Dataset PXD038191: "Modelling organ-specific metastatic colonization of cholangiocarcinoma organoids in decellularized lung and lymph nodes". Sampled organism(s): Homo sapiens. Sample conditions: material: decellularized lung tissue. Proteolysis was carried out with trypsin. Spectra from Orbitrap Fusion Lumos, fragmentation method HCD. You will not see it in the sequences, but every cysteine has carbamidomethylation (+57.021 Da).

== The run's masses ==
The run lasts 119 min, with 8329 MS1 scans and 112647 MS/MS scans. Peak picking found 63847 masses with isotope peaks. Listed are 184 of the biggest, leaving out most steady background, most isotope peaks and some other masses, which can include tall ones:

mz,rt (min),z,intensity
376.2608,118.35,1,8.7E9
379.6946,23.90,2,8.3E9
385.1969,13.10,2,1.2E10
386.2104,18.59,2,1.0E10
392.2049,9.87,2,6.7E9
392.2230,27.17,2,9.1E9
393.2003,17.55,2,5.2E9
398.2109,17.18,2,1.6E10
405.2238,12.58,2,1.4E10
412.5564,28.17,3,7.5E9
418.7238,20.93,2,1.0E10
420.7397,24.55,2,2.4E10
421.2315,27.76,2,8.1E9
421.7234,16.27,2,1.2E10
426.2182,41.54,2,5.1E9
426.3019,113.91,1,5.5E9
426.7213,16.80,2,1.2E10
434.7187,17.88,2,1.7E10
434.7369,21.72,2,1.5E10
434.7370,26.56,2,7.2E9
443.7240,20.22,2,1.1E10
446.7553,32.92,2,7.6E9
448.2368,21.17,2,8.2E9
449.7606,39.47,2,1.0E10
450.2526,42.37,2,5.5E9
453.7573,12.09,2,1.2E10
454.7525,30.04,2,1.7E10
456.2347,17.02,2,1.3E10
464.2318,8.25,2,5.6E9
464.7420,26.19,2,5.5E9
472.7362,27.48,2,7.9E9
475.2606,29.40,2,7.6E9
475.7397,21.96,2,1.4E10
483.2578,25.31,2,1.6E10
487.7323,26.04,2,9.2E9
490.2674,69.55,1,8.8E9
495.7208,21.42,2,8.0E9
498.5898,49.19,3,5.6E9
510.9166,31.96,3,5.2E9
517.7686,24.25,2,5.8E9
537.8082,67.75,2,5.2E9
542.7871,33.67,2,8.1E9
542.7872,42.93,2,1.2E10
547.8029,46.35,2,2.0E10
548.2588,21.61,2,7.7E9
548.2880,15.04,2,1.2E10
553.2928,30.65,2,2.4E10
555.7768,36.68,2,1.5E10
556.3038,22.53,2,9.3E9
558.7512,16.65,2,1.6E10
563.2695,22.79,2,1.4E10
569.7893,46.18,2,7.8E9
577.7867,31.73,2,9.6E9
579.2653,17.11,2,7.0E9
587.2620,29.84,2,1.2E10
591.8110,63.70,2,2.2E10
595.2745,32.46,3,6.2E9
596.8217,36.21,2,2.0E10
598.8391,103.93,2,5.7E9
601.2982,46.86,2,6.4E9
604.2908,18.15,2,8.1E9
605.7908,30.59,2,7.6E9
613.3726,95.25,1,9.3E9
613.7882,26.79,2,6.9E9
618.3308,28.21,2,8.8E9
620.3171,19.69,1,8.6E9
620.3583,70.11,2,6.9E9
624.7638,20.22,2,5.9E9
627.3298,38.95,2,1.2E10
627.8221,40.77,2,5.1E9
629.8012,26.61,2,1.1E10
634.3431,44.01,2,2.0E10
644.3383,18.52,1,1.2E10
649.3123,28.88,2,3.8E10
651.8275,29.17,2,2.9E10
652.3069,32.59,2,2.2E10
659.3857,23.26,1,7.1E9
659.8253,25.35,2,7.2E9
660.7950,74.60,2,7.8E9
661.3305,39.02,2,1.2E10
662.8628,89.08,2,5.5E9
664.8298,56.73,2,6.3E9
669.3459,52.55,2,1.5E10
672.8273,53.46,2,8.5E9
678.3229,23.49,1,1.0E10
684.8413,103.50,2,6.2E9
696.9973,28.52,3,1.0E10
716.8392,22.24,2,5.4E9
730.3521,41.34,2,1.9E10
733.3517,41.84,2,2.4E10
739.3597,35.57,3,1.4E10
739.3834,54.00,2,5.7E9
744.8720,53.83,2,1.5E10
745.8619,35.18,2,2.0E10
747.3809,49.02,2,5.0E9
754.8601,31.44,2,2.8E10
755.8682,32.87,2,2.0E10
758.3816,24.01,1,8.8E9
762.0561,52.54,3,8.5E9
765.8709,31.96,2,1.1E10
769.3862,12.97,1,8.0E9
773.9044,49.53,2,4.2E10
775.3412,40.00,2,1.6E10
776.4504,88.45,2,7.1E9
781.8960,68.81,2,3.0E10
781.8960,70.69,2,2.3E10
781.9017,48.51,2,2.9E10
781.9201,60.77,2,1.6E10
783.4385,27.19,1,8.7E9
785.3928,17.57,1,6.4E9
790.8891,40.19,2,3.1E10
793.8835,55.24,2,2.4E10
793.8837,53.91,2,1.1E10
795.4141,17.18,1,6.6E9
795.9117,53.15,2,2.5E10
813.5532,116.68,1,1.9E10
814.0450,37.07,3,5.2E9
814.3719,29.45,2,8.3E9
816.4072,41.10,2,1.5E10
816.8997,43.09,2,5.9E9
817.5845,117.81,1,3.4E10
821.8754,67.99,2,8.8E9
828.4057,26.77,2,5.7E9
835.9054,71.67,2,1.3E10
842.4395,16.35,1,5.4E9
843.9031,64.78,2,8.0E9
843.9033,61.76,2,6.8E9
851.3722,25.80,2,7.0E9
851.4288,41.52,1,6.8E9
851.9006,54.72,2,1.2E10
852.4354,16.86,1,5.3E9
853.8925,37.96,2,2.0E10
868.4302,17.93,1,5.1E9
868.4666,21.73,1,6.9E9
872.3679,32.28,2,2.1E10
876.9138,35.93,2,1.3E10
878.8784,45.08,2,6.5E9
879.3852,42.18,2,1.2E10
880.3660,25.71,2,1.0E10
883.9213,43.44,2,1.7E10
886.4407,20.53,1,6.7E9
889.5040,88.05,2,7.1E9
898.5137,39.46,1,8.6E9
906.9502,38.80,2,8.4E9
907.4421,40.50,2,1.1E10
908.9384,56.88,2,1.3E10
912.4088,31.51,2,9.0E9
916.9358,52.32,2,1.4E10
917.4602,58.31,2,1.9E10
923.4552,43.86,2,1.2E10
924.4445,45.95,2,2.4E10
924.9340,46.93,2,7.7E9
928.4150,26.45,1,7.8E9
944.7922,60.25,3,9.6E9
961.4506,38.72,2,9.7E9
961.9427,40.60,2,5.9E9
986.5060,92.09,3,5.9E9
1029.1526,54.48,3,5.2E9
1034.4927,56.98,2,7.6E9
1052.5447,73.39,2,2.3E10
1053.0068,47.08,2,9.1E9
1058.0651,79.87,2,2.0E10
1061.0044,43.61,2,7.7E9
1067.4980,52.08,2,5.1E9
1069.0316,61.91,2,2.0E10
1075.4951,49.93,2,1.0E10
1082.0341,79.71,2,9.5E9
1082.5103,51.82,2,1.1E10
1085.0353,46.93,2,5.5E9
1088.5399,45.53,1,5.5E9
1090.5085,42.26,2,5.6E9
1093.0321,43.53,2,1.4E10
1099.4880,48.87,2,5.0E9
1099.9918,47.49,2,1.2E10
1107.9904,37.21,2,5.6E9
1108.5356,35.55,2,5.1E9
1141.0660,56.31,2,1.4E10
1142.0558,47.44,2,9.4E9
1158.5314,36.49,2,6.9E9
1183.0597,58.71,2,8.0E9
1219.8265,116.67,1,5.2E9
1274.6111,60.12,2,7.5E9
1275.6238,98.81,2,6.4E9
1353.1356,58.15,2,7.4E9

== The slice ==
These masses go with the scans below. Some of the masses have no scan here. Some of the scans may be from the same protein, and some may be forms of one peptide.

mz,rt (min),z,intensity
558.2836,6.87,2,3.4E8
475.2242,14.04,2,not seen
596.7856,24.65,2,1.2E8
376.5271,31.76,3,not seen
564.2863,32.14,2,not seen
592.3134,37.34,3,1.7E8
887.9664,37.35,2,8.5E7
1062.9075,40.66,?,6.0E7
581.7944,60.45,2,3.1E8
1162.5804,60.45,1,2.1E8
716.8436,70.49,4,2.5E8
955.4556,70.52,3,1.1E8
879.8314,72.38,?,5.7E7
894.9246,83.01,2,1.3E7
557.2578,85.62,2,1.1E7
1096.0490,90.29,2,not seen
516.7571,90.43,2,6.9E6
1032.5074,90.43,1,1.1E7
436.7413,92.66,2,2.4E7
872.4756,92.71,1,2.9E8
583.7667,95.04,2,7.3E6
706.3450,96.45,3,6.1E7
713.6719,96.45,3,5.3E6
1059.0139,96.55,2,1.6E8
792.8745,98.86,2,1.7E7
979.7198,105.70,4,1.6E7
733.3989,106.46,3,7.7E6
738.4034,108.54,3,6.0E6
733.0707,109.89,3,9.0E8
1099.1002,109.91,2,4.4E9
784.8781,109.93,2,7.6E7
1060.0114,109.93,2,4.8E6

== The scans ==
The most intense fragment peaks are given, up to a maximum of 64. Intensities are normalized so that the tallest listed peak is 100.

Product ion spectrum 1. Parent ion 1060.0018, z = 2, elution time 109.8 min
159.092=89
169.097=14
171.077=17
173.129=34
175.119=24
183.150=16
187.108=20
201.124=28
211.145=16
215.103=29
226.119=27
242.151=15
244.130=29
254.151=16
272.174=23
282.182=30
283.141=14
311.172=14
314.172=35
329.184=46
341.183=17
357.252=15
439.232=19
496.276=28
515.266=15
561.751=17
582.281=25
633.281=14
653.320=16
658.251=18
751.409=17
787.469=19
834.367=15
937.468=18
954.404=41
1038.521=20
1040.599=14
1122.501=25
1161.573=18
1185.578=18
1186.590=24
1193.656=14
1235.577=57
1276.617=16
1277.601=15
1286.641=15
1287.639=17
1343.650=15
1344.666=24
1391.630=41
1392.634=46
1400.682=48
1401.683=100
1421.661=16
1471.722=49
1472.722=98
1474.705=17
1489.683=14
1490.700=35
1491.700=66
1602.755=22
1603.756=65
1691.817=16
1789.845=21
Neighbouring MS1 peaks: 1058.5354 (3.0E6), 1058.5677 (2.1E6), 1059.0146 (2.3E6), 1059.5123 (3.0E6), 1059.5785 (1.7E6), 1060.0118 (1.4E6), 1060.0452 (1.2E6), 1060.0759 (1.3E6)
Candidate peptides:
1) SLQWMAGGTFTGEALQ[Deamidated]YTR with an M+1 precursor (confidence 0.90)
Protein: Collagen alpha-1(VI) chain (COL6A1, P12109)
Assigned peaks: 159.09 -> imm. W; 173.13 -> a2; 175.12 -> y1; 201.12 -> b2; 311.17 -> b3-18; 314.17 -> int EAL; 329.18 -> b3; 439.23 -> y3; 515.27 -> b4; 1186.59 -> y10; 1287.64 -> y11; 1344.67 -> y12; 1401.68 -> y13; 1472.72 -> y14; 1603.76 -> y15; 1789.85 -> y16

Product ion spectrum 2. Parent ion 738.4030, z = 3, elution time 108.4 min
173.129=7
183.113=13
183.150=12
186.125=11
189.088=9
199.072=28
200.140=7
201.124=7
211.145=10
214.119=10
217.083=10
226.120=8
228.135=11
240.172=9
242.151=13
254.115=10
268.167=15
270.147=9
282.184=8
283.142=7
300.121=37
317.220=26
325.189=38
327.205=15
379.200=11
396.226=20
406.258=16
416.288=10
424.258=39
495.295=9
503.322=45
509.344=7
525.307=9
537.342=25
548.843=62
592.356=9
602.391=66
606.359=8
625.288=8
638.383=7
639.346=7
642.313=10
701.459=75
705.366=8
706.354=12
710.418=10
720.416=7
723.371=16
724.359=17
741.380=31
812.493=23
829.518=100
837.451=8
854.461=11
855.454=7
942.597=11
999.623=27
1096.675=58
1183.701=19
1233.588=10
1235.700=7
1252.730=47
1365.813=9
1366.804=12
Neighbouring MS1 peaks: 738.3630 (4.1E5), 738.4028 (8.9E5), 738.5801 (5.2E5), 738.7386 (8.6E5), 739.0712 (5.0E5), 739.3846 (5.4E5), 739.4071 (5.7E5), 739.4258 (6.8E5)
Candidate peptides: unidentified

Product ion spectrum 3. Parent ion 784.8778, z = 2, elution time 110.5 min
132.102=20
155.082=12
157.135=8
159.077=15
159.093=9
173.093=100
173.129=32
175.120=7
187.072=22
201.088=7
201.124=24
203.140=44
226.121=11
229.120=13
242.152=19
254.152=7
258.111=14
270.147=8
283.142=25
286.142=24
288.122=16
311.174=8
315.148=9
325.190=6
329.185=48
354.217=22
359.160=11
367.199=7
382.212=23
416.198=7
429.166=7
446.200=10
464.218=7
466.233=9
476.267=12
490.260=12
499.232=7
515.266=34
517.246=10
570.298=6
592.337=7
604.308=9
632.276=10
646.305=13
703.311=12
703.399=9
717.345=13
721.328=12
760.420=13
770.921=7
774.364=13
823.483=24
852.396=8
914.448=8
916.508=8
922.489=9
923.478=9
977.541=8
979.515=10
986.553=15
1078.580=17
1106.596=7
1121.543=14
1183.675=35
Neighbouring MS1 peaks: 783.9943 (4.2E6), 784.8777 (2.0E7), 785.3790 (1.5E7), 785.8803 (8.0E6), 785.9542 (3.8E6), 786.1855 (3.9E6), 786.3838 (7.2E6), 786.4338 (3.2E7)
Candidate peptides:
1) SLQWMAGGTFTGEAL (confidence 0.99)
Protein: Collagen alpha-1(VI) chain (COL6A1, P12109)
Assigned peaks: 132.10 -> y1; 159.09 -> imm. W; 173.13 -> a2; 201.12 -> b2; 203.14 -> y2; 258.11 -> int GEA; 288.12 -> int TGE; 311.17 -> b3-18; 329.19 -> b3; 359.16 -> int TGEA; 490.26 -> y5; 515.27 -> b4; 646.31 -> b5; 717.35 -> b6; 774.36 -> b7

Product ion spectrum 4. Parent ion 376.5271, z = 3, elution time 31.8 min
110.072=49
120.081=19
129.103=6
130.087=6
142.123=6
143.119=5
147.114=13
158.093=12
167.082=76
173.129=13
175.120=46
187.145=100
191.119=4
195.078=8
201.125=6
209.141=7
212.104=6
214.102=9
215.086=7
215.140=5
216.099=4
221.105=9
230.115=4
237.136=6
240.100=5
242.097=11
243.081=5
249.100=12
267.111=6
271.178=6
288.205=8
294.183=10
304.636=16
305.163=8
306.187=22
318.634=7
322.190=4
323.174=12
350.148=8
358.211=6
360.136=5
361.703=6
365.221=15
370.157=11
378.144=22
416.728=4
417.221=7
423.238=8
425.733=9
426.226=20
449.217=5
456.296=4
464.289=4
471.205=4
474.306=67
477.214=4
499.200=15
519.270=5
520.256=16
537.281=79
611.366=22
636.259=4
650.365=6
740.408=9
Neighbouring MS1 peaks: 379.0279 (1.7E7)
Candidate peptides:
1) QMQEHVSLR (confidence 0.99)
Protein: Collagen alpha-1(VI) chain (COL6A1, P12109)
Assigned peaks: 110.07 -> imm. H; 158.09 -> y1-17; 175.12 -> y1; 242.10 -> b2-18; 243.08 -> b2-17; 271.18 -> y2-17; 288.21 -> y2; 306.19 -> y5(2+); 318.63 -> b5-18(2+); 358.21 -> y3-17; 361.70 -> y6-18(2+); 370.16 -> b3-18; 425.73 -> y7-18(2+); 426.23 -> y7-17(2+); 456.30 -> y4-18; 474.31 -> y4; 499.20 -> b4-18; 611.37 -> y5; 636.26 -> b5-18; 740.41 -> y6

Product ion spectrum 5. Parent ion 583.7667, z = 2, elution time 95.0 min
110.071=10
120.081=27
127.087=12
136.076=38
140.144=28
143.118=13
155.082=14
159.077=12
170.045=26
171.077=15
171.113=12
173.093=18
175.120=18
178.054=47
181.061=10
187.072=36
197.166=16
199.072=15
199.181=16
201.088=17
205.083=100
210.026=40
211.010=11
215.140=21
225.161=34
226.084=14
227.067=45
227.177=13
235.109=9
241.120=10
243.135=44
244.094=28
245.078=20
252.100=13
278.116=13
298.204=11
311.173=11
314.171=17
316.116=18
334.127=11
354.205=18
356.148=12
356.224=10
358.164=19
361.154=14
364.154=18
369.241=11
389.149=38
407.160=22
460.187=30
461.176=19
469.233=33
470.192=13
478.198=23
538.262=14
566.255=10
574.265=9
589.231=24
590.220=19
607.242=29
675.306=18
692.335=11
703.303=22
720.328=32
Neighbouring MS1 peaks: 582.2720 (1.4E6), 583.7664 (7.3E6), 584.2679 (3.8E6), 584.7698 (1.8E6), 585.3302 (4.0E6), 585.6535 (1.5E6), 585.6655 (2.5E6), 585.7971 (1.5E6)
Candidate peptides:
1) ENYAELLEDA (confidence 0.99)
Protein: Collagen alpha-1(VI) chain (COL6A1, P12109)
Assigned peaks: 136.08 -> imm. Y; 173.09 -> int AE-28; 187.07 -> y2-18; 199.18 -> int LL-28; 201.09 -> int AE; 205.08 -> y2; 215.14 -> int EL-28; 226.08 -> b2-18; 227.07 -> b2-17; 227.18 -> int LL; 235.11 -> int YA; 243.14 -> int EL; 244.09 -> b2; 245.08 -> int ED; 278.12 -> int NY; 316.12 -> y3-18; 334.13 -> y3; 356.22 -> int ELL; 358.16 -> int LED; 364.15 -> int YAE; 389.15 -> b3-18; 407.16 -> b3; 460.19 -> b4-18; 461.18 -> b4-17; 478.20 -> b4; 589.23 -> b5-18; 590.22 -> b5-17; 607.24 -> b5; 692.34 -> a6; 703.30 -> b6-17; 720.33 -> b6

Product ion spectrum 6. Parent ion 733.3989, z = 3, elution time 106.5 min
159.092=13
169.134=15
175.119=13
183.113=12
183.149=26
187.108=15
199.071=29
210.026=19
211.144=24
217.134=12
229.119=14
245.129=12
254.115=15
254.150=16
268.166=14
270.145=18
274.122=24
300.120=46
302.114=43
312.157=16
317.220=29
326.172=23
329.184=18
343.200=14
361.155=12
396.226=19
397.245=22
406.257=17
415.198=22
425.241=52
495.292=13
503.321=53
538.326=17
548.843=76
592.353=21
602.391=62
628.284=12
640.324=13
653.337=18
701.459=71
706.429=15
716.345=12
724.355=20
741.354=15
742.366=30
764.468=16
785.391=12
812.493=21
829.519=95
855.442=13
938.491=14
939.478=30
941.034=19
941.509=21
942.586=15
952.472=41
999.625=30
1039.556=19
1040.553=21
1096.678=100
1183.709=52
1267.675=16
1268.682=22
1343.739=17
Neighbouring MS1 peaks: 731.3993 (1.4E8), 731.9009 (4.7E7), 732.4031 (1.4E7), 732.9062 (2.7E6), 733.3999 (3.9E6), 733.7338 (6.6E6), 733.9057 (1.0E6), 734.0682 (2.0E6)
Candidate peptides:
1) DTTPLN[Deamidated]VLCSPGIQVVSVGIK (confidence 0.95)
Protein: Collagen alpha-1(VI) chain (COL6A1, P12109)
Assigned peaks: 183.15 -> int PL-28; 187.11 -> int VS; 199.07 -> b2-18; 211.14 -> int PL; 229.12 -> int LN[Deamidated]; 268.17 -> int PGI; 274.12 -> int LC; 300.12 -> b3-18; 317.22 -> y3; 326.17 -> int PLN[Deamidated]; 343.20 -> int VSVG; 361.16 -> int LCS; 396.23 -> int PGIQ; 406.26 -> y8-18(2+); 425.24 -> int PLN[Deamidated]V; 495.29 -> int PGIQV; 503.32 -> y5; 538.33 -> int PLN[Deamidated]VL; 548.84 -> y11(2+); 592.35 -> y12(2+); 602.39 -> y6; 701.46 -> y7; 724.36 -> b7-18; 742.37 -> b7; 812.49 -> y8-17; 829.52 -> y8; 855.44 -> b8; 941.03 -> y18(2+); 999.63 -> y10; 1096.68 -> y11; 1183.71 -> y12; 1343.74 -> y13

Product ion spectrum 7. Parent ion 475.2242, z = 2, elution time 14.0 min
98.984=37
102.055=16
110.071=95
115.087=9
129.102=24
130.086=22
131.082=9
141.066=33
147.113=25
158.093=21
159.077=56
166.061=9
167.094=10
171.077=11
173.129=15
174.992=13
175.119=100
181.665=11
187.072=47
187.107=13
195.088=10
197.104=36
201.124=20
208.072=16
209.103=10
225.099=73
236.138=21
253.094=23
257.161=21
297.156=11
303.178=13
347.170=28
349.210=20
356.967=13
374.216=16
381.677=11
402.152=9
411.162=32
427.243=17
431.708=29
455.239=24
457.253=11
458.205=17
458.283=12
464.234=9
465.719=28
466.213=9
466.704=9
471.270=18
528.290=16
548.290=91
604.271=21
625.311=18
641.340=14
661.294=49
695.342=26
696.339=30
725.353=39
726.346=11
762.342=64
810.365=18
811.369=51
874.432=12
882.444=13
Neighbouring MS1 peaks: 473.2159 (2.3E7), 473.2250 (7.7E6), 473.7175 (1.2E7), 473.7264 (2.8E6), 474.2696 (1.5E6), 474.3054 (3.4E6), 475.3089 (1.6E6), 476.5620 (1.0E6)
Candidate peptides:
1) SHNFDTTK (confidence 0.98)
Protein: Collagen alpha-1(VI) chain (COL6A1, P12109)
Assigned peaks: 110.07 -> imm. H; 129.10 -> y1-18; 130.09 -> y1-17; 147.11 -> y1; 197.10 -> a2; 225.10 -> b2; 349.21 -> y3; 431.71 -> y7(2+); 464.23 -> y4; 725.35 -> y6

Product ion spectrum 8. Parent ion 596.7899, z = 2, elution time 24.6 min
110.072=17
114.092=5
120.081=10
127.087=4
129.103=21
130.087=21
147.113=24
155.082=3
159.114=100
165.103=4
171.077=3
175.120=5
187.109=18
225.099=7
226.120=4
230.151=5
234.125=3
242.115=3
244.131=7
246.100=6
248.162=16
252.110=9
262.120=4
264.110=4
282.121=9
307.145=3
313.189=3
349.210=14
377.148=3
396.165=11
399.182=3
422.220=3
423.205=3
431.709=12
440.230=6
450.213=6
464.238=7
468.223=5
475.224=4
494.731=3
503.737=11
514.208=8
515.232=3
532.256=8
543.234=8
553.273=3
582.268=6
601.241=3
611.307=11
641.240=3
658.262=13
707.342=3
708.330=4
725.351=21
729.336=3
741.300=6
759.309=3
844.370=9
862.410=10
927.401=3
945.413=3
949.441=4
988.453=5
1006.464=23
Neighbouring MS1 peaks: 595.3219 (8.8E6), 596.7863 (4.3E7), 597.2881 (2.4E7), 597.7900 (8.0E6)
Compared with scan 7, the neutral mass is about 243.13 Da heavier. Shared peaks include that scan's y1, y3, y4, y6 and y7(2+). Shifted by that mass: that scan's b2 to 468.22 (b5 here).
Candidate peptides:
1) SVGSHNFDTTK (confidence 0.90)
Protein: Collagen alpha-1(VI) chain (COL6A1, P12109)
Assigned peaks: 110.07 -> imm. H; 120.08 -> imm. F; 129.10 -> y1-18; 130.09 -> y1-17; 147.11 -> y1; 159.11 -> a2; 187.11 -> b2; 225.10 -> int SH; 226.12 -> b3-18; 230.15 -> y2-18; 234.13 -> int NF-28; 244.13 -> b3; 248.16 -> y2; 252.11 -> int HN; 262.12 -> int NF; 264.11 -> int GSH-18; 282.12 -> int GSH; 349.21 -> y3; 377.15 -> int NFD; 396.17 -> int GSHN; 399.18 -> int HNF; 431.71 -> y7(2+); 440.23 -> a5; 450.21 -> b5-18; 464.24 -> y4; 468.22 -> b5; 475.22 -> y8(2+); 494.73 -> y9-18(2+); 503.74 -> y9(2+); 514.21 -> int HNFD; 553.27 -> y10(2+); 582.27 -> b6; 611.31 -> y5; 707.34 -> y6-18; 708.33 -> y6-17; 725.35 -> y6; 729.34 -> b7; 844.37 -> b8; 862.41 -> y7; 927.40 -> b9-18; 945.41 -> b9; 949.44 -> y8; 988.45 -> y9-18; 1006.46 -> y9

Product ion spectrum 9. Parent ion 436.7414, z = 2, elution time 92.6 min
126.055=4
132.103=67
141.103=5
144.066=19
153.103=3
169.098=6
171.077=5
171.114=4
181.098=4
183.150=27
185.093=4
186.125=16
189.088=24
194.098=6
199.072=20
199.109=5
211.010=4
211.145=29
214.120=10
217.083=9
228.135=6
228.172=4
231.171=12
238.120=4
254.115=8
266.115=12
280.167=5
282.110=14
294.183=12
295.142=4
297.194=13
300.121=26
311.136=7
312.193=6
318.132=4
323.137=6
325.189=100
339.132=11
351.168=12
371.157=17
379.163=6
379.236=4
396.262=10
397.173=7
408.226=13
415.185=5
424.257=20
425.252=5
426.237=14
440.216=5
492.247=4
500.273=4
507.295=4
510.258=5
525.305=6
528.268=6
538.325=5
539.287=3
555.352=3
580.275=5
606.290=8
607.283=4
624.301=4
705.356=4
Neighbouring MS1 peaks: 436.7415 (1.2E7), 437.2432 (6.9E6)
Candidate peptides:
1) DTTPLNVL (confidence 0.99)
Protein: Collagen alpha-1(VI) chain (COL6A1, P12109)
Assigned peaks: 132.10 -> y1; 189.09 -> a2; 199.07 -> b2-18; 217.08 -> b2; 231.17 -> y2; 294.18 -> int TPL-18; 300.12 -> b3-18; 312.19 -> int TPL; 318.13 -> b3; 325.19 -> int PLN; 397.17 -> b4-18; 415.19 -> b4; 424.26 -> int PLNV; 426.24 -> int TPLN; 500.27 -> a5; 510.26 -> b5-18; 528.27 -> b5; 538.33 -> y5-17; 555.35 -> y5; 624.30 -> b6-18

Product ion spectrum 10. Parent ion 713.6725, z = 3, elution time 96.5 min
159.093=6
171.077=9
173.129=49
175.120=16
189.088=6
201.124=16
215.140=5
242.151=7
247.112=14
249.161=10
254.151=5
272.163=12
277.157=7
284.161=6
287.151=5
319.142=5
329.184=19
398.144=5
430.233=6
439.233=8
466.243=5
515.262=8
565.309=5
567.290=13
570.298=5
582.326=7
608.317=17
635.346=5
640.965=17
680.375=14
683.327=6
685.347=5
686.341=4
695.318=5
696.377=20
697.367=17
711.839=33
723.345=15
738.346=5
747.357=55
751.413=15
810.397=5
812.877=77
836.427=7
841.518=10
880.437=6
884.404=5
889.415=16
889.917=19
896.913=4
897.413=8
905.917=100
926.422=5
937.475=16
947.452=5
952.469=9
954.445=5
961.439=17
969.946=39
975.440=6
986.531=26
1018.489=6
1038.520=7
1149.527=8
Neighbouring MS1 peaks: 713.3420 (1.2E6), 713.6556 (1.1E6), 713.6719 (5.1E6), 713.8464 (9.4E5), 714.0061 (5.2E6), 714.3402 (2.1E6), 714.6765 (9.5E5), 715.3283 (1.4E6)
Candidate peptides: unassigned

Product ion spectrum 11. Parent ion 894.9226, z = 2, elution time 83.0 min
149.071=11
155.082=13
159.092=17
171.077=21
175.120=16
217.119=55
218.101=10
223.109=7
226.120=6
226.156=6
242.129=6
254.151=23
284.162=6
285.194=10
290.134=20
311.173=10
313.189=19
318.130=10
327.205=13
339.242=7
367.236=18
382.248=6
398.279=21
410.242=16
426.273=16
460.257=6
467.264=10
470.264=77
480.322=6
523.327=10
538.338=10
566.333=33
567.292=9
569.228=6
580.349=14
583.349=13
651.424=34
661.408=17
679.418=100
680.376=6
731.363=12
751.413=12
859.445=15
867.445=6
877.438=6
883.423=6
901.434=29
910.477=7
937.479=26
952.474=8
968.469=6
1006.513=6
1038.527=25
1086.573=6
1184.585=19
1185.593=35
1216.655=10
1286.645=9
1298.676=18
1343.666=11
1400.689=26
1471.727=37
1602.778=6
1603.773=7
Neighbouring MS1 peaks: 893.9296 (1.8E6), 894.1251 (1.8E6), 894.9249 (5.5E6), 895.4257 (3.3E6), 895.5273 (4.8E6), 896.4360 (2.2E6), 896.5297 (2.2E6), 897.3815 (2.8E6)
Candidate peptides:
1) WMAGGTFTGEALQYTR (confidence 0.99)
Protein: Collagen alpha-1(VI) chain (COL6A1, P12109)
Assigned peaks: 159.09 -> imm. W; 175.12 -> y1; 290.13 -> a2; 313.19 -> int ALQ; 318.13 -> b2; 567.29 -> y4; 680.38 -> y5; 751.41 -> y6; 937.48 -> y8; 1038.53 -> y9; 1185.59 -> y10; 1286.65 -> y11; 1343.67 -> y12; 1400.69 -> y13; 1471.73 -> y14; 1602.78 -> y15; 1603.77 -> y15 isotope

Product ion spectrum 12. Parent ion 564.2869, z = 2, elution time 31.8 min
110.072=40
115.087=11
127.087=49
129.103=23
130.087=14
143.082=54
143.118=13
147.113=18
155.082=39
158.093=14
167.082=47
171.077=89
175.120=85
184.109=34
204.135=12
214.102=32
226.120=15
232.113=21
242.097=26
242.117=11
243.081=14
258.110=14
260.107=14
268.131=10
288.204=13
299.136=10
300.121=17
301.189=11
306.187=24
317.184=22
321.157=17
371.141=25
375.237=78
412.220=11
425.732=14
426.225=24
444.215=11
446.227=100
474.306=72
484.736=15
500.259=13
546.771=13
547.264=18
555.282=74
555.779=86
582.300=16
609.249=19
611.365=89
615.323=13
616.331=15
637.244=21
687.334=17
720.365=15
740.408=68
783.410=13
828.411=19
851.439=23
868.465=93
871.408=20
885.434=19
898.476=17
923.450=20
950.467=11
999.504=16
The same neutral mass as scan 4, at another charge and at about the same time. The peaks in common include scan 4's y1, y2, y4, y5, y5(2+) and y6.
Candidate peptides:
1) QMQEHVSLR (confidence 0.99)
Protein: Collagen alpha-1(VI) chain (COL6A1, P12109)
Assigned peaks: 110.07 -> imm. H; 158.09 -> y1-17; 175.12 -> y1; 232.11 -> a2; 242.10 -> b2-18; 243.08 -> b2-17; 258.11 -> int QE; 260.11 -> b2; 288.20 -> y2; 306.19 -> y5(2+); 371.14 -> b3-17; 375.24 -> y3; 425.73 -> y7-18(2+); 426.23 -> y7-17(2+); 474.31 -> y4; 500.26 -> y8(2+); 555.28 -> precursor-18(2+); 555.78 -> precursor-17(2+); 611.37 -> y5; 637.24 -> b5-17; 740.41 -> y6; 851.44 -> y7-17; 868.47 -> y7; 999.50 -> y8

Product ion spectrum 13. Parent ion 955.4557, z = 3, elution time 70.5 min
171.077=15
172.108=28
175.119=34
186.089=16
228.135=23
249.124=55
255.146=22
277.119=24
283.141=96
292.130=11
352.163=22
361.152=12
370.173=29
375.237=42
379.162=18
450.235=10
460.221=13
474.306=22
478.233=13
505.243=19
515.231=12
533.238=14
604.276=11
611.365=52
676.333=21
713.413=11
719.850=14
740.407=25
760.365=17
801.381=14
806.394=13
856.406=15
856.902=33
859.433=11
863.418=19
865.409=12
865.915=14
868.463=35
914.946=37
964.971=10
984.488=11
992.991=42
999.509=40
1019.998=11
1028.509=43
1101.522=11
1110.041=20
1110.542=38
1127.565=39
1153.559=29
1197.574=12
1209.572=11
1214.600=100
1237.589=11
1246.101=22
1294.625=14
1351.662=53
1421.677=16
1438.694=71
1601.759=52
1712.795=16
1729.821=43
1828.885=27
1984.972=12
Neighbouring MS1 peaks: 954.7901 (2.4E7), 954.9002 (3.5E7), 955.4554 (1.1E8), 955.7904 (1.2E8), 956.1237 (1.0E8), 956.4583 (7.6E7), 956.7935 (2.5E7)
Against scan 4, this peptide measures about 1736.79 Da heavier. The peaks in common include that scan's y1, y4, y5 and y6.
Candidate peptides:
1) FEPGQSYAGVVQYSHSQMQEHVSLR (confidence 0.99)
Protein: Collagen alpha-1(VI) chain (COL6A1, P12109)
Assigned peaks: 175.12 -> y1; 186.09 -> int GQ; 228.14 -> int VQ; 249.12 -> a2; 277.12 -> b2; 283.14 -> int PGQ; 292.13 -> int QY; 361.15 -> int QSY-18; 370.17 -> int PGQS; 375.24 -> y3; 379.16 -> int QSY; 474.31 -> y4; 478.23 -> int VQYS; 533.24 -> int PGQSY; 604.28 -> int PGQSYA; 611.37 -> y5; 676.33 -> y11(2+); 719.85 -> y12(2+); 740.41 -> y6; 801.38 -> y13(2+); 856.41 -> y14-18(2+); 856.90 -> y14-17(2+); 863.42 -> y23(3+); 865.41 -> y14(2+); 865.92 -> y14(2+) isotope; 868.46 -> y7; 914.95 -> y15(2+); 992.99 -> y17(2+); 999.51 -> y8; 1020.00 -> y18-17(2+); 1028.51 -> y18(2+); 1101.52 -> y19-17(2+); 1110.04 -> y19(2+); 1110.54 -> y9-17; 1127.57 -> y9; 1153.56 -> y20(2+); 1197.57 -> y10-17; 1214.60 -> y10; 1237.59 -> y22-17(2+); 1246.10 -> y22(2+); 1294.63 -> y23(2+); 1351.66 -> y11; 1421.68 -> y12-17; 1438.69 -> y12; 1601.76 -> y13; 1712.80 -> y14-17; 1729.82 -> y14; 1828.89 -> y15; 1984.97 -> y17

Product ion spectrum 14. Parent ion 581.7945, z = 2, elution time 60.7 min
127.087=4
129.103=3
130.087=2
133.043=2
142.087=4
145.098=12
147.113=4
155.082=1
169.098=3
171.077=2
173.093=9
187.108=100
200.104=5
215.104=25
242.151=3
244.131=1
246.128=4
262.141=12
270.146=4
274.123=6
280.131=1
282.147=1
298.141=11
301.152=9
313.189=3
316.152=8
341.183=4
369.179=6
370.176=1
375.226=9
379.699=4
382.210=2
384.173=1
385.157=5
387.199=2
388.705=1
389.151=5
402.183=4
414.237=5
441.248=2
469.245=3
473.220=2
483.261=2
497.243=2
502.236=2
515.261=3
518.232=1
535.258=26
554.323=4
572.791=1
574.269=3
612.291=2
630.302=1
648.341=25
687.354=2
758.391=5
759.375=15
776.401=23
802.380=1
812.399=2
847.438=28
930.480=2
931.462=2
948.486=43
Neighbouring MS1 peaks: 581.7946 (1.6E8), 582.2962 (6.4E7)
Candidate peptides:
1) N[Deamidated]VTAQICIDK (confidence 0.98)
Protein: Collagen alpha-1(VI) chain (COL6A1, P12109)
Assigned peaks: 129.10 -> y1-18; 130.09 -> y1-17; 133.04 -> imm. C(cam); 145.10 -> int TA-28; 147.11 -> y1; 155.08 -> int TA-18; 173.09 -> int TA; 187.11 -> a2; 200.10 -> int AQ; 215.10 -> b2; 242.15 -> int QI; 244.13 -> y2-18; 246.13 -> int IC-28; 262.14 -> y2; 274.12 -> int IC; 298.14 -> b3-18; 301.15 -> int TAQ; 313.19 -> int AQI; 316.15 -> b3; 369.18 -> b4-18; 375.23 -> y3; 379.70 -> y6-18(2+); 388.71 -> y6(2+); 389.15 -> int CID; 402.18 -> int QIC; 414.24 -> int TAQI; 473.22 -> int AQIC; 497.24 -> b5-18; 502.24 -> int ICID; 518.23 -> y4-17; 535.26 -> y4; 572.79 -> precursor-18(2+); 648.34 -> y5; 758.39 -> y6-18; 759.38 -> y6-17; 776.40 -> y6; 847.44 -> y7; 930.48 -> y8-18; 931.46 -> y8-17; 948.49 -> y8

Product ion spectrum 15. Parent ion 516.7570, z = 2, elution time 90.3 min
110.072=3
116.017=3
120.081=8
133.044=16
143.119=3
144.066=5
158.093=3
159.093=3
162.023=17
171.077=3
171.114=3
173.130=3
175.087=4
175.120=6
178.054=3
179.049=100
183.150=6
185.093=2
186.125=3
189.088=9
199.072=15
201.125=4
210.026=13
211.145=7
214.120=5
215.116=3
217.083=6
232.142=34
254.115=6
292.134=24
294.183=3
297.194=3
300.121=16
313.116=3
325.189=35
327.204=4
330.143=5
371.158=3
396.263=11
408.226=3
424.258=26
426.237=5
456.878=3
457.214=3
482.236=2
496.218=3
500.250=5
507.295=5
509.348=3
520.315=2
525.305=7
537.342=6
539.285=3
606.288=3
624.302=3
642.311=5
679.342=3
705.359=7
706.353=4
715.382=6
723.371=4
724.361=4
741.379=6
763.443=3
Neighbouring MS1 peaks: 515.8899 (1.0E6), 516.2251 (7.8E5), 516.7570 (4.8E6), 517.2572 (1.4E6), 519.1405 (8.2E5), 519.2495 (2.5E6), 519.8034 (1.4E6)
Compared with scan 9, the neutral mass is about 160.03 Da heavier. Recurring here: that scan's b2. Shifted by that mass: that scan's y1 to 292.13 (y2 here), y5 to 715.38 (y6 here).
Candidate peptides:
1) DTTPLNVLC (confidence 0.99)
Protein: Collagen alpha-1(VI) chain (COL6A1, P12109)
Assigned peaks: 133.04 -> imm. C(cam); 179.05 -> y1; 189.09 -> a2; 199.07 -> b2-18; 217.08 -> b2; 292.13 -> y2; 300.12 -> b3-18; 325.19 -> int PLN; 327.20 -> int LNV; 424.26 -> int PLNV; 426.24 -> int TPLN; 537.34 -> int PLNVL; 624.30 -> b6-18; 642.31 -> b6; 715.38 -> y6; 723.37 -> b7-18; 724.36 -> b7-17; 741.38 -> b7

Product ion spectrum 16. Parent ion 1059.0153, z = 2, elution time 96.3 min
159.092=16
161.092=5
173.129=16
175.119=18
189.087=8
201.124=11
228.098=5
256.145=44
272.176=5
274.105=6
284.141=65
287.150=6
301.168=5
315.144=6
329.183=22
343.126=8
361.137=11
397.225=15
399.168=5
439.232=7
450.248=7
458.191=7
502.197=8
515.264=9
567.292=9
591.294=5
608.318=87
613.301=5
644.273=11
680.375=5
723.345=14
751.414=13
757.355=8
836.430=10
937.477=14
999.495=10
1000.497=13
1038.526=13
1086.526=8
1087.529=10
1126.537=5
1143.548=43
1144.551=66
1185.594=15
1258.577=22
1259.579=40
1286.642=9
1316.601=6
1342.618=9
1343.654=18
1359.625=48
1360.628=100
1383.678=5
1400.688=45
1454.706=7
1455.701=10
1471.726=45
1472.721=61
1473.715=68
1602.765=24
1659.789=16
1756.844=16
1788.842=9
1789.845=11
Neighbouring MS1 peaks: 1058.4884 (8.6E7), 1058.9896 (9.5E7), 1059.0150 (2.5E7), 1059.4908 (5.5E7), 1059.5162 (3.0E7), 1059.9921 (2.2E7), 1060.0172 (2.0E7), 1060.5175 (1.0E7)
Compared with scan 11, the neutral mass is about 328.19 Da heavier. Shared peaks include scan 11's y8, y9, y10, y11, y12, y13, y14 and y15.
Candidate peptides:
1) SLQWMAGGTFTGEALQYTR (confidence 0.99)
Protein: Collagen alpha-1(VI) chain (COL6A1, P12109)
Assigned peaks: 159.09 -> imm. W; 173.13 -> a2; 175.12 -> y1; 201.12 -> b2; 329.18 -> b3; 439.23 -> y3; 515.26 -> b4; 567.29 -> y4; 680.38 -> y5; 751.41 -> y6; 937.48 -> y8; 1038.53 -> y9; 1185.59 -> y10; 1286.64 -> y11; 1343.65 -> y12; 1400.69 -> y13; 1454.71 -> y14-17; 1455.70 -> y14-17 isotope; 1471.73 -> y14; 1472.72 -> y14 isotope; 1473.72 -> y14 2nd isotope; 1602.77 -> y15; 1788.84 -> y16; 1789.85 -> y16 isotope
Probably mixed in: STGDPWLTDGSYLDGTGFAR, charge 2, m/z 1058.49; its peaks: 189.09 -> b2; 361.14 -> b4; 450.25 -> y4; 458.19 -> b5; 608.32 -> y6; 644.27 -> b6; 723.35 -> y7; 757.36 -> b7; 836.43 -> y8; 999.50 -> y9; 1086.53 -> y10; 1143.55 -> y11; 1258.58 -> y12; 1359.63 -> y13

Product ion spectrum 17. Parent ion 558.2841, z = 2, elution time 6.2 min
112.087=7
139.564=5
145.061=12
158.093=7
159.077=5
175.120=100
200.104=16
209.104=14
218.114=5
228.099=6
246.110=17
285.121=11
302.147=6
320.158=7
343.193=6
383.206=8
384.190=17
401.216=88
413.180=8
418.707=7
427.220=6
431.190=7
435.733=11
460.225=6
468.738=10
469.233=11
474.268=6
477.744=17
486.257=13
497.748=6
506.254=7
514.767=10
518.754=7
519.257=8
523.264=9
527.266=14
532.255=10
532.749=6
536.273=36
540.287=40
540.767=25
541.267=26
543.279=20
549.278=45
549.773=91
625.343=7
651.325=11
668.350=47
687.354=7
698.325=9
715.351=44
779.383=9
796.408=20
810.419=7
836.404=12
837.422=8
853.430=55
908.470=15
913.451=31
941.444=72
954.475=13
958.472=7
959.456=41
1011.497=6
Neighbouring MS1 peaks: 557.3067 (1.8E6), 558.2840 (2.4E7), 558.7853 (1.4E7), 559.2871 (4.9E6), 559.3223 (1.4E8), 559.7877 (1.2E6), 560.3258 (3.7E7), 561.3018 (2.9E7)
Candidate peptides:
1) SGTGQQRPER (confidence 0.99)
Protein: Collagen alpha-1(VI) chain (COL6A1, P12109)
Assigned peaks: 112.09 -> imm. R-17; 145.06 -> b2; 158.09 -> y1-17; 159.08 -> int GT; 175.12 -> y1; 218.11 -> a3; 228.10 -> b3-18; 246.11 -> b3; 285.12 -> b4-18; 343.19 -> y5(2+); 383.21 -> y3-18; 384.19 -> y3-17; 401.22 -> y3; 413.18 -> b5-18; 427.22 -> y7-17(2+); 431.19 -> b5; 435.73 -> y7(2+); 477.74 -> y8-17(2+); 486.26 -> y8(2+); 506.25 -> y9-17(2+); 514.77 -> y9(2+); 540.29 -> y4-17; 549.28 -> precursor-18(2+); 549.77 -> precursor-17(2+); 668.35 -> y5-17; 687.35 -> a7; 698.33 -> b7-17; 715.35 -> b7; 796.41 -> y6-17; 853.43 -> y7-17; 913.45 -> a9; 941.44 -> b9; 954.48 -> y8-17; 1011.50 -> y9-17

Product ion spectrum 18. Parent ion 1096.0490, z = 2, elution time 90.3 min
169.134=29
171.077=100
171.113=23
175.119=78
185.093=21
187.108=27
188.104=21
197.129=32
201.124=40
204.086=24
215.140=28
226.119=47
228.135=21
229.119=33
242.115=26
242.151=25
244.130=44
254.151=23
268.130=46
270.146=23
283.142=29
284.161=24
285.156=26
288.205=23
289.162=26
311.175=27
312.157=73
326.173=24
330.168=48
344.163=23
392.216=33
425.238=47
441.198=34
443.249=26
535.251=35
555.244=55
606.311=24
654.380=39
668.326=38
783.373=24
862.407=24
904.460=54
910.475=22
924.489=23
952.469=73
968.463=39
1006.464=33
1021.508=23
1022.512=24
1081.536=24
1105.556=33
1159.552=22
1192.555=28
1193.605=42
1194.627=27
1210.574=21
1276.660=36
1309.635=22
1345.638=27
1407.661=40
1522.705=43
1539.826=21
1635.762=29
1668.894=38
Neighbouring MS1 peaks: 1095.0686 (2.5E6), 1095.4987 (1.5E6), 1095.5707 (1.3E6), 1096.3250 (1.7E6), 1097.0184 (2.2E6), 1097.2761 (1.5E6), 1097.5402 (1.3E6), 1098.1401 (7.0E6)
Candidate peptides:
1) DITILLDGSASVGSHNFDTTK (confidence 0.90)
Protein: Collagen alpha-1(VI) chain (COL6A1, P12109)
Assigned peaks: 201.12 -> a2; 226.12 -> int SVG-18; 229.12 -> b2; 244.13 -> int SVG; 312.16 -> b3-18; 330.17 -> b3; 425.24 -> b4-18; 443.25 -> b4; 862.41 -> y7; 910.48 -> b9-18; 1006.46 -> y9; 1192.56 -> y11; 1407.66 -> y14; 1522.71 -> y15; 1635.76 -> y16

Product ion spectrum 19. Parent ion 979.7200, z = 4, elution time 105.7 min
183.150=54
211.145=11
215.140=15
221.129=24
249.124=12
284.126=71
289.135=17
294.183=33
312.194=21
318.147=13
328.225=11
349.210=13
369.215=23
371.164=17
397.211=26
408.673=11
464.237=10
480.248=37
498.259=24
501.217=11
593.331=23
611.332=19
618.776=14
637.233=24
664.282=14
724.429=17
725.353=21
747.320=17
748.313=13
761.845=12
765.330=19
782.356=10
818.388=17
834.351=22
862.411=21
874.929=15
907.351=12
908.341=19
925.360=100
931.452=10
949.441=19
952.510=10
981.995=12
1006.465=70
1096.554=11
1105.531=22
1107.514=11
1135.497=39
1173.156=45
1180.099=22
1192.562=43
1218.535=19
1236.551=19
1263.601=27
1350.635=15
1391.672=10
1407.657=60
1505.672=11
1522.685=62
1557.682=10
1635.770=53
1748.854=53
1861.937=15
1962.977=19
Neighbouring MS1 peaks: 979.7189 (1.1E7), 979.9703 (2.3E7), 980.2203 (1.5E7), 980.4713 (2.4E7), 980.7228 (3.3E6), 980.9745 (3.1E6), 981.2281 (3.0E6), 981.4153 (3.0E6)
Against scan 18, this peptide measures about 1724.77 Da heavier. The peaks in common include that scan's y7, y9, y11, y14, y15 and y16.
Candidate peptides:
1) KCPDYTCPITFSSPADITILLDGSASVGSHNFDTTK (confidence 0.99)
Protein: Collagen alpha-1(VI) chain (COL6A1, P12109)
Assigned peaks: 183.15 -> int PI-28; 211.15 -> int PI; 215.14 -> int IT; 221.13 -> int TF-28; 249.12 -> int TF; 284.13 -> int PAD; 289.14 -> b2; 294.18 -> int PIT-18; 312.19 -> int PIT; 328.23 -> int ITI; 349.21 -> y3; 397.21 -> int PADI; 464.24 -> y4; 498.26 -> int PADIT; 501.22 -> b4; 618.78 -> b10(2+); 637.23 -> int PDYTC; 664.28 -> b5; 725.35 -> y6; 747.32 -> b6-18; 761.85 -> y15(2+); 765.33 -> b6; 818.39 -> y16(2+); 862.41 -> y7; 874.93 -> y17(2+); 907.35 -> b7-18; 925.36 -> b7; 949.44 -> y8; 982.00 -> y19(2+); 1006.47 -> y9; 1105.53 -> y10; 1135.50 -> b9; 1180.10 -> y23(2+); 1192.56 -> y11; 1218.54 -> b10-18; 1236.55 -> b10; 1263.60 -> y12; 1350.64 -> y13; 1407.66 -> y14; 1522.69 -> y15; 1557.68 -> b13; 1635.77 -> y16; 1748.85 -> y17; 1861.94 -> y18; 1962.98 -> y19

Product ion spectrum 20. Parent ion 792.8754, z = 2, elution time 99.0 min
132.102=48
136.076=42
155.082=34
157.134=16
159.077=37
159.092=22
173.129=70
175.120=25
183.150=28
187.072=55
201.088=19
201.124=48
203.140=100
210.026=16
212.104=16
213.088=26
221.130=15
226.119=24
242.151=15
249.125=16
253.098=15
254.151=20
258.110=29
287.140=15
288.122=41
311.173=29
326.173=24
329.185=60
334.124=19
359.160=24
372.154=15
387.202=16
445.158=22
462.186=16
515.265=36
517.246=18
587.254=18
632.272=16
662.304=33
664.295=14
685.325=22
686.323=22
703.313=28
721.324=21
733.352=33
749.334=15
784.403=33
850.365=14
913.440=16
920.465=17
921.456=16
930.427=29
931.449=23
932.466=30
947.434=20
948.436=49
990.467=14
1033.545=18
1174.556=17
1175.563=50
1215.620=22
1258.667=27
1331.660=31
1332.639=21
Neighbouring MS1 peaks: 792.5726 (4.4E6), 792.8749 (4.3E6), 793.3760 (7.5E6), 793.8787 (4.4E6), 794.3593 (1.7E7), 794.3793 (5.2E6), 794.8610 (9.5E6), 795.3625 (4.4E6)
Relative to scan 3, the neutral mass is about 16.00 Da heavier. The peaks in common include that scan's b2, b3, b4, y1 and y2. Shifted by that mass: that scan's b5 to 662.30.
Candidate peptides:
1) SLQWM[Oxidation]AGGTFTGEAL (confidence 0.99)
Protein: Collagen alpha-1(VI) chain (COL6A1, P12109)
Assigned peaks: 132.10 -> y1; 159.09 -> imm. W; 173.13 -> a2; 201.12 -> b2; 203.14 -> y2; 258.11 -> int GEA; 288.12 -> int TGE; 311.17 -> b3-18; 329.19 -> b3; 359.16 -> int TGEA; 462.19 -> int QWM[Oxidation]; 515.27 -> b4; 662.30 -> b5; 930.43 -> b9-18; 948.44 -> b9

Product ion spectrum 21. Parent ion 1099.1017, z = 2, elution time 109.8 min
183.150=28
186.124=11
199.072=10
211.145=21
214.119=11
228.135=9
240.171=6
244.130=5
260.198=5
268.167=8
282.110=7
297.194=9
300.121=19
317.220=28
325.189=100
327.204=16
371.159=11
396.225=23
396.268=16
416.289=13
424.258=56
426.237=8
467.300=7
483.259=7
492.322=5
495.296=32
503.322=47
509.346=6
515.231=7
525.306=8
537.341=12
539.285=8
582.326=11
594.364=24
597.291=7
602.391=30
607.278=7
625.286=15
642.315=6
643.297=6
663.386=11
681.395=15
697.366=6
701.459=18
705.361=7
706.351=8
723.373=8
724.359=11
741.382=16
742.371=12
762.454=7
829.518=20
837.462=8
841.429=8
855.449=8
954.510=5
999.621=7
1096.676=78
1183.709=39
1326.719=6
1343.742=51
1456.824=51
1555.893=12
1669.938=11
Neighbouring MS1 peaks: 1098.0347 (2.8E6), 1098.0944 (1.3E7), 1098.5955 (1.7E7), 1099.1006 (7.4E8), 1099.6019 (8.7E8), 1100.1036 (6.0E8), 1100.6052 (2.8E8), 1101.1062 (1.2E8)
Against scan 6, this peptide measures about 0.99 Da lighter. The peaks in common include that scan's y5, y6, y7, y8, y10, y11, y12 and y13. Moved by the same mass: scan 6's b7 to 741.38.
Candidate peptides:
1) DTTPLNVLCSPGIQVVSVGIK (confidence 0.99)
Protein: Collagen alpha-1(VI) chain (COL6A1, P12109)
Assigned peaks: 183.15 -> int PL-28; 186.12 -> int NV-28; 199.07 -> b2-18; 211.15 -> int PL; 214.12 -> int NV; 228.14 -> int LN; 244.13 -> int SVG; 260.20 -> y2; 268.17 -> int PGI; 300.12 -> b3-18; 317.22 -> y3; 325.19 -> int PLN; 327.20 -> int LNV; 396.23 -> int PGIQ; 416.29 -> y4; 424.26 -> int PLNV; 426.24 -> int TPLN; 495.30 -> int PGIQV; 503.32 -> y5; 537.34 -> int PLNVL; 594.36 -> int PGIQVV; 602.39 -> y6; 625.29 -> b6-17; 642.32 -> b6; 701.46 -> y7; 723.37 -> b7-18; 724.36 -> b7-17; 741.38 -> b7; 829.52 -> y8; 999.62 -> y10; 1096.68 -> y11; 1183.71 -> y12; 1326.72 -> y13-17; 1343.74 -> y13; 1456.82 -> y14; 1555.89 -> y15; 1669.94 -> y16

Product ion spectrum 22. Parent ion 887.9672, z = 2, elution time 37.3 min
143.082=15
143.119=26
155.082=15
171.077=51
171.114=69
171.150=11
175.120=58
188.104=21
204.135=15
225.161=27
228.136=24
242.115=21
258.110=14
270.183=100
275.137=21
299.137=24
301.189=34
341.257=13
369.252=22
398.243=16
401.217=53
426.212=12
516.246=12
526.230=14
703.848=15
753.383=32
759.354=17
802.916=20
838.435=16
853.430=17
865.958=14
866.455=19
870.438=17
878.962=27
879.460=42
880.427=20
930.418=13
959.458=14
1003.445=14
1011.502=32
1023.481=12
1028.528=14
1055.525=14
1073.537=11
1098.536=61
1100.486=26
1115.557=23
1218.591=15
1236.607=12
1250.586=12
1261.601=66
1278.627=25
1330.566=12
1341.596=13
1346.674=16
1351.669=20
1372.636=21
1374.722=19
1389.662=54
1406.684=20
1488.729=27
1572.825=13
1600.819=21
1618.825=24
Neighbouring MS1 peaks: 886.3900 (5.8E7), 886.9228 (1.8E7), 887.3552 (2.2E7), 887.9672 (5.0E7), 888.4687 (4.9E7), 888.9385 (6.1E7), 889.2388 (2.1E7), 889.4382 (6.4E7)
Relative to scan 17, this peptide measures about 659.37 Da heavier. The peaks in common include scan 17's y1 and y3. Moved by the same mass: that scan's b7 to 1374.72 (b13 here), b9 to 1600.82 (b15 here).
Candidate peptides:
1) VAVVQYSGTGQQRPER (confidence 0.99)
Protein: Collagen alpha-1(VI) chain (COL6A1, P12109)
Assigned peaks: 143.12 -> a2; 171.11 -> b2; 175.12 -> y1; 228.14 -> int VQ; 270.18 -> b3; 341.26 -> a4; 369.25 -> b4; 398.24 -> int AVVQ; 401.22 -> y3; 703.85 -> y12(2+); 753.38 -> y13(2+); 802.92 -> y14(2+); 838.44 -> y15(2+); 853.43 -> y7-17; 878.96 -> precursor-18(2+); 879.46 -> precursor-17(2+); 1011.50 -> y9-17; 1028.53 -> y9; 1073.54 -> b11-17; 1098.54 -> y10-17; 1115.56 -> y10; 1261.60 -> y11-17; 1278.63 -> y11; 1374.72 -> b13; 1389.66 -> y12-17; 1406.68 -> y12; 1488.73 -> y13-17; 1572.83 -> a15; 1600.82 -> b15

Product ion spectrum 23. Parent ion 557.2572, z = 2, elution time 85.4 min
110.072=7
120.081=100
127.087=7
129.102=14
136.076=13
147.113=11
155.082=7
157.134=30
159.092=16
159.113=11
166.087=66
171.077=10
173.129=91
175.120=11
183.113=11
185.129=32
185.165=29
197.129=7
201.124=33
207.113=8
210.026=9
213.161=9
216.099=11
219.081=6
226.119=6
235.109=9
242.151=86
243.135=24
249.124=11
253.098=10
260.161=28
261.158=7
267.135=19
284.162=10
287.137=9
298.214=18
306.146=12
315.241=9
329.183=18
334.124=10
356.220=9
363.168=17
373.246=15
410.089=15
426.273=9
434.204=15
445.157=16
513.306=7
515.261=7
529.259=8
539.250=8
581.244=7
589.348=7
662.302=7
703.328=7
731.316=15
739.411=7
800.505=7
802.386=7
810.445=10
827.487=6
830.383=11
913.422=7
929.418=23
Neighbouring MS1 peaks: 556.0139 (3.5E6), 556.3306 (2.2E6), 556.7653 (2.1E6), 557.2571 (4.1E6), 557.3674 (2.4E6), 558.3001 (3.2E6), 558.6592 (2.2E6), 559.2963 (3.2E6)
Against scan 20, this peptide measures about 471.24 Da lighter. Shared peaks include scan 20's b2, b3, b4 and b5.
Candidate peptides:
1) SLQWM[Oxidation]AGGTF (confidence 0.98)
Protein: Collagen alpha-1(VI) chain (COL6A1, P12109)
Assigned peaks: 120.08 -> imm. F; 159.09 -> imm. W; 166.09 -> y1; 173.13 -> a2; 183.11 -> b2-18; 201.12 -> b2; 216.10 -> int GGT; 249.12 -> y2-18; 267.14 -> y2; 287.14 -> int AGGT; 306.15 -> y3-18; 329.18 -> b3; 363.17 -> y4-18; 434.20 -> y5-18; 515.26 -> b4; 581.24 -> y6-18; 662.30 -> b5

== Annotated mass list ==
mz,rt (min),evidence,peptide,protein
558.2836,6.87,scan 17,SGTGQQRPER,COL6A1
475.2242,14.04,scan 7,SHNFDTTK,COL6A1
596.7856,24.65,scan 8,SVGSHNFDTTK,COL6A1
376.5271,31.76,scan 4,QMQEHVSLR,COL6A1
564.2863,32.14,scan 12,QMQEHVSLR,COL6A1
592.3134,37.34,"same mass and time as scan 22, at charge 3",VAVVQYSGTGQQRPER,COL6A1
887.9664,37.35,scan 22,VAVVQYSGTGQQRPER,COL6A1
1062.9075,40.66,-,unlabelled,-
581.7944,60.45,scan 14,N[Deamidated]VTAQICIDK,COL6A1
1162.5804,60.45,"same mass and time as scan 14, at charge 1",N[Deamidated]VTAQICIDK,COL6A1
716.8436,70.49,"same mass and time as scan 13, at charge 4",FEPGQSYAGVVQYSHSQMQEHVSLR,COL6A1
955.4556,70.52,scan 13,FEPGQSYAGVVQYSHSQMQEHVSLR,COL6A1
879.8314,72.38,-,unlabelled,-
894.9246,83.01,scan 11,WMAGGTFTGEALQYTR,COL6A1
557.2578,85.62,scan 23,SLQWM[Oxidation]AGGTF,COL6A1
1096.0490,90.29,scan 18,DITILLDGSASVGSHNFDTTK,COL6A1
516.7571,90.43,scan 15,DTTPLNVLC,COL6A1
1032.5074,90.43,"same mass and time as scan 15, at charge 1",DTTPLNVLC,COL6A1
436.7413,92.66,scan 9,DTTPLNVL,COL6A1
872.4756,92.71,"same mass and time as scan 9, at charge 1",DTTPLNVL,COL6A1
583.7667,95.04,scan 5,ENYAELLEDA,COL6A1
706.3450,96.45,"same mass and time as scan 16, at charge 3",SLQWMAGGTFTGEALQYTR,COL6A1
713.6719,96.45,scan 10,unlabelled,-
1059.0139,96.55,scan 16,SLQWMAGGTFTGEALQYTR,COL6A1
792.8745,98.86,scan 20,SLQWM[Oxidation]AGGTFTGEAL,COL6A1
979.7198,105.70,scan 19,KCPDYTCPITFSSPADITILLDGSASVGSHNFDTTK,COL6A1
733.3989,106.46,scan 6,DTTPLN[Deamidated]VLCSPGIQVVSVGIK,COL6A1
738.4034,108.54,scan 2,unlabelled,-
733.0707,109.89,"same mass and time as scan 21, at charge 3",DTTPLNVLCSPGIQVVSVGIK,COL6A1
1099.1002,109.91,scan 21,DTTPLNVLCSPGIQVVSVGIK,COL6A1
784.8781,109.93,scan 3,SLQWMAGGTFTGEAL,COL6A1
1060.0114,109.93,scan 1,SLQWMAGGTFTGEALQ[Deamidated]YTR with an M+1 precursor,COL6A1

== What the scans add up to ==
- Scans 1, 3, 4, 5, 6, 7, 8, 9, 11, 12, 13, 14, 15, 16, 17, 18, 19, 20, 21, 22 and 23: 17 peptides of Collagen alpha-1(VI) chain (COL6A1, P12109). These scans cover residues 653-677, 693-711, 737-757, 791-800, 804-849 and 873-888 of its 1028 residues.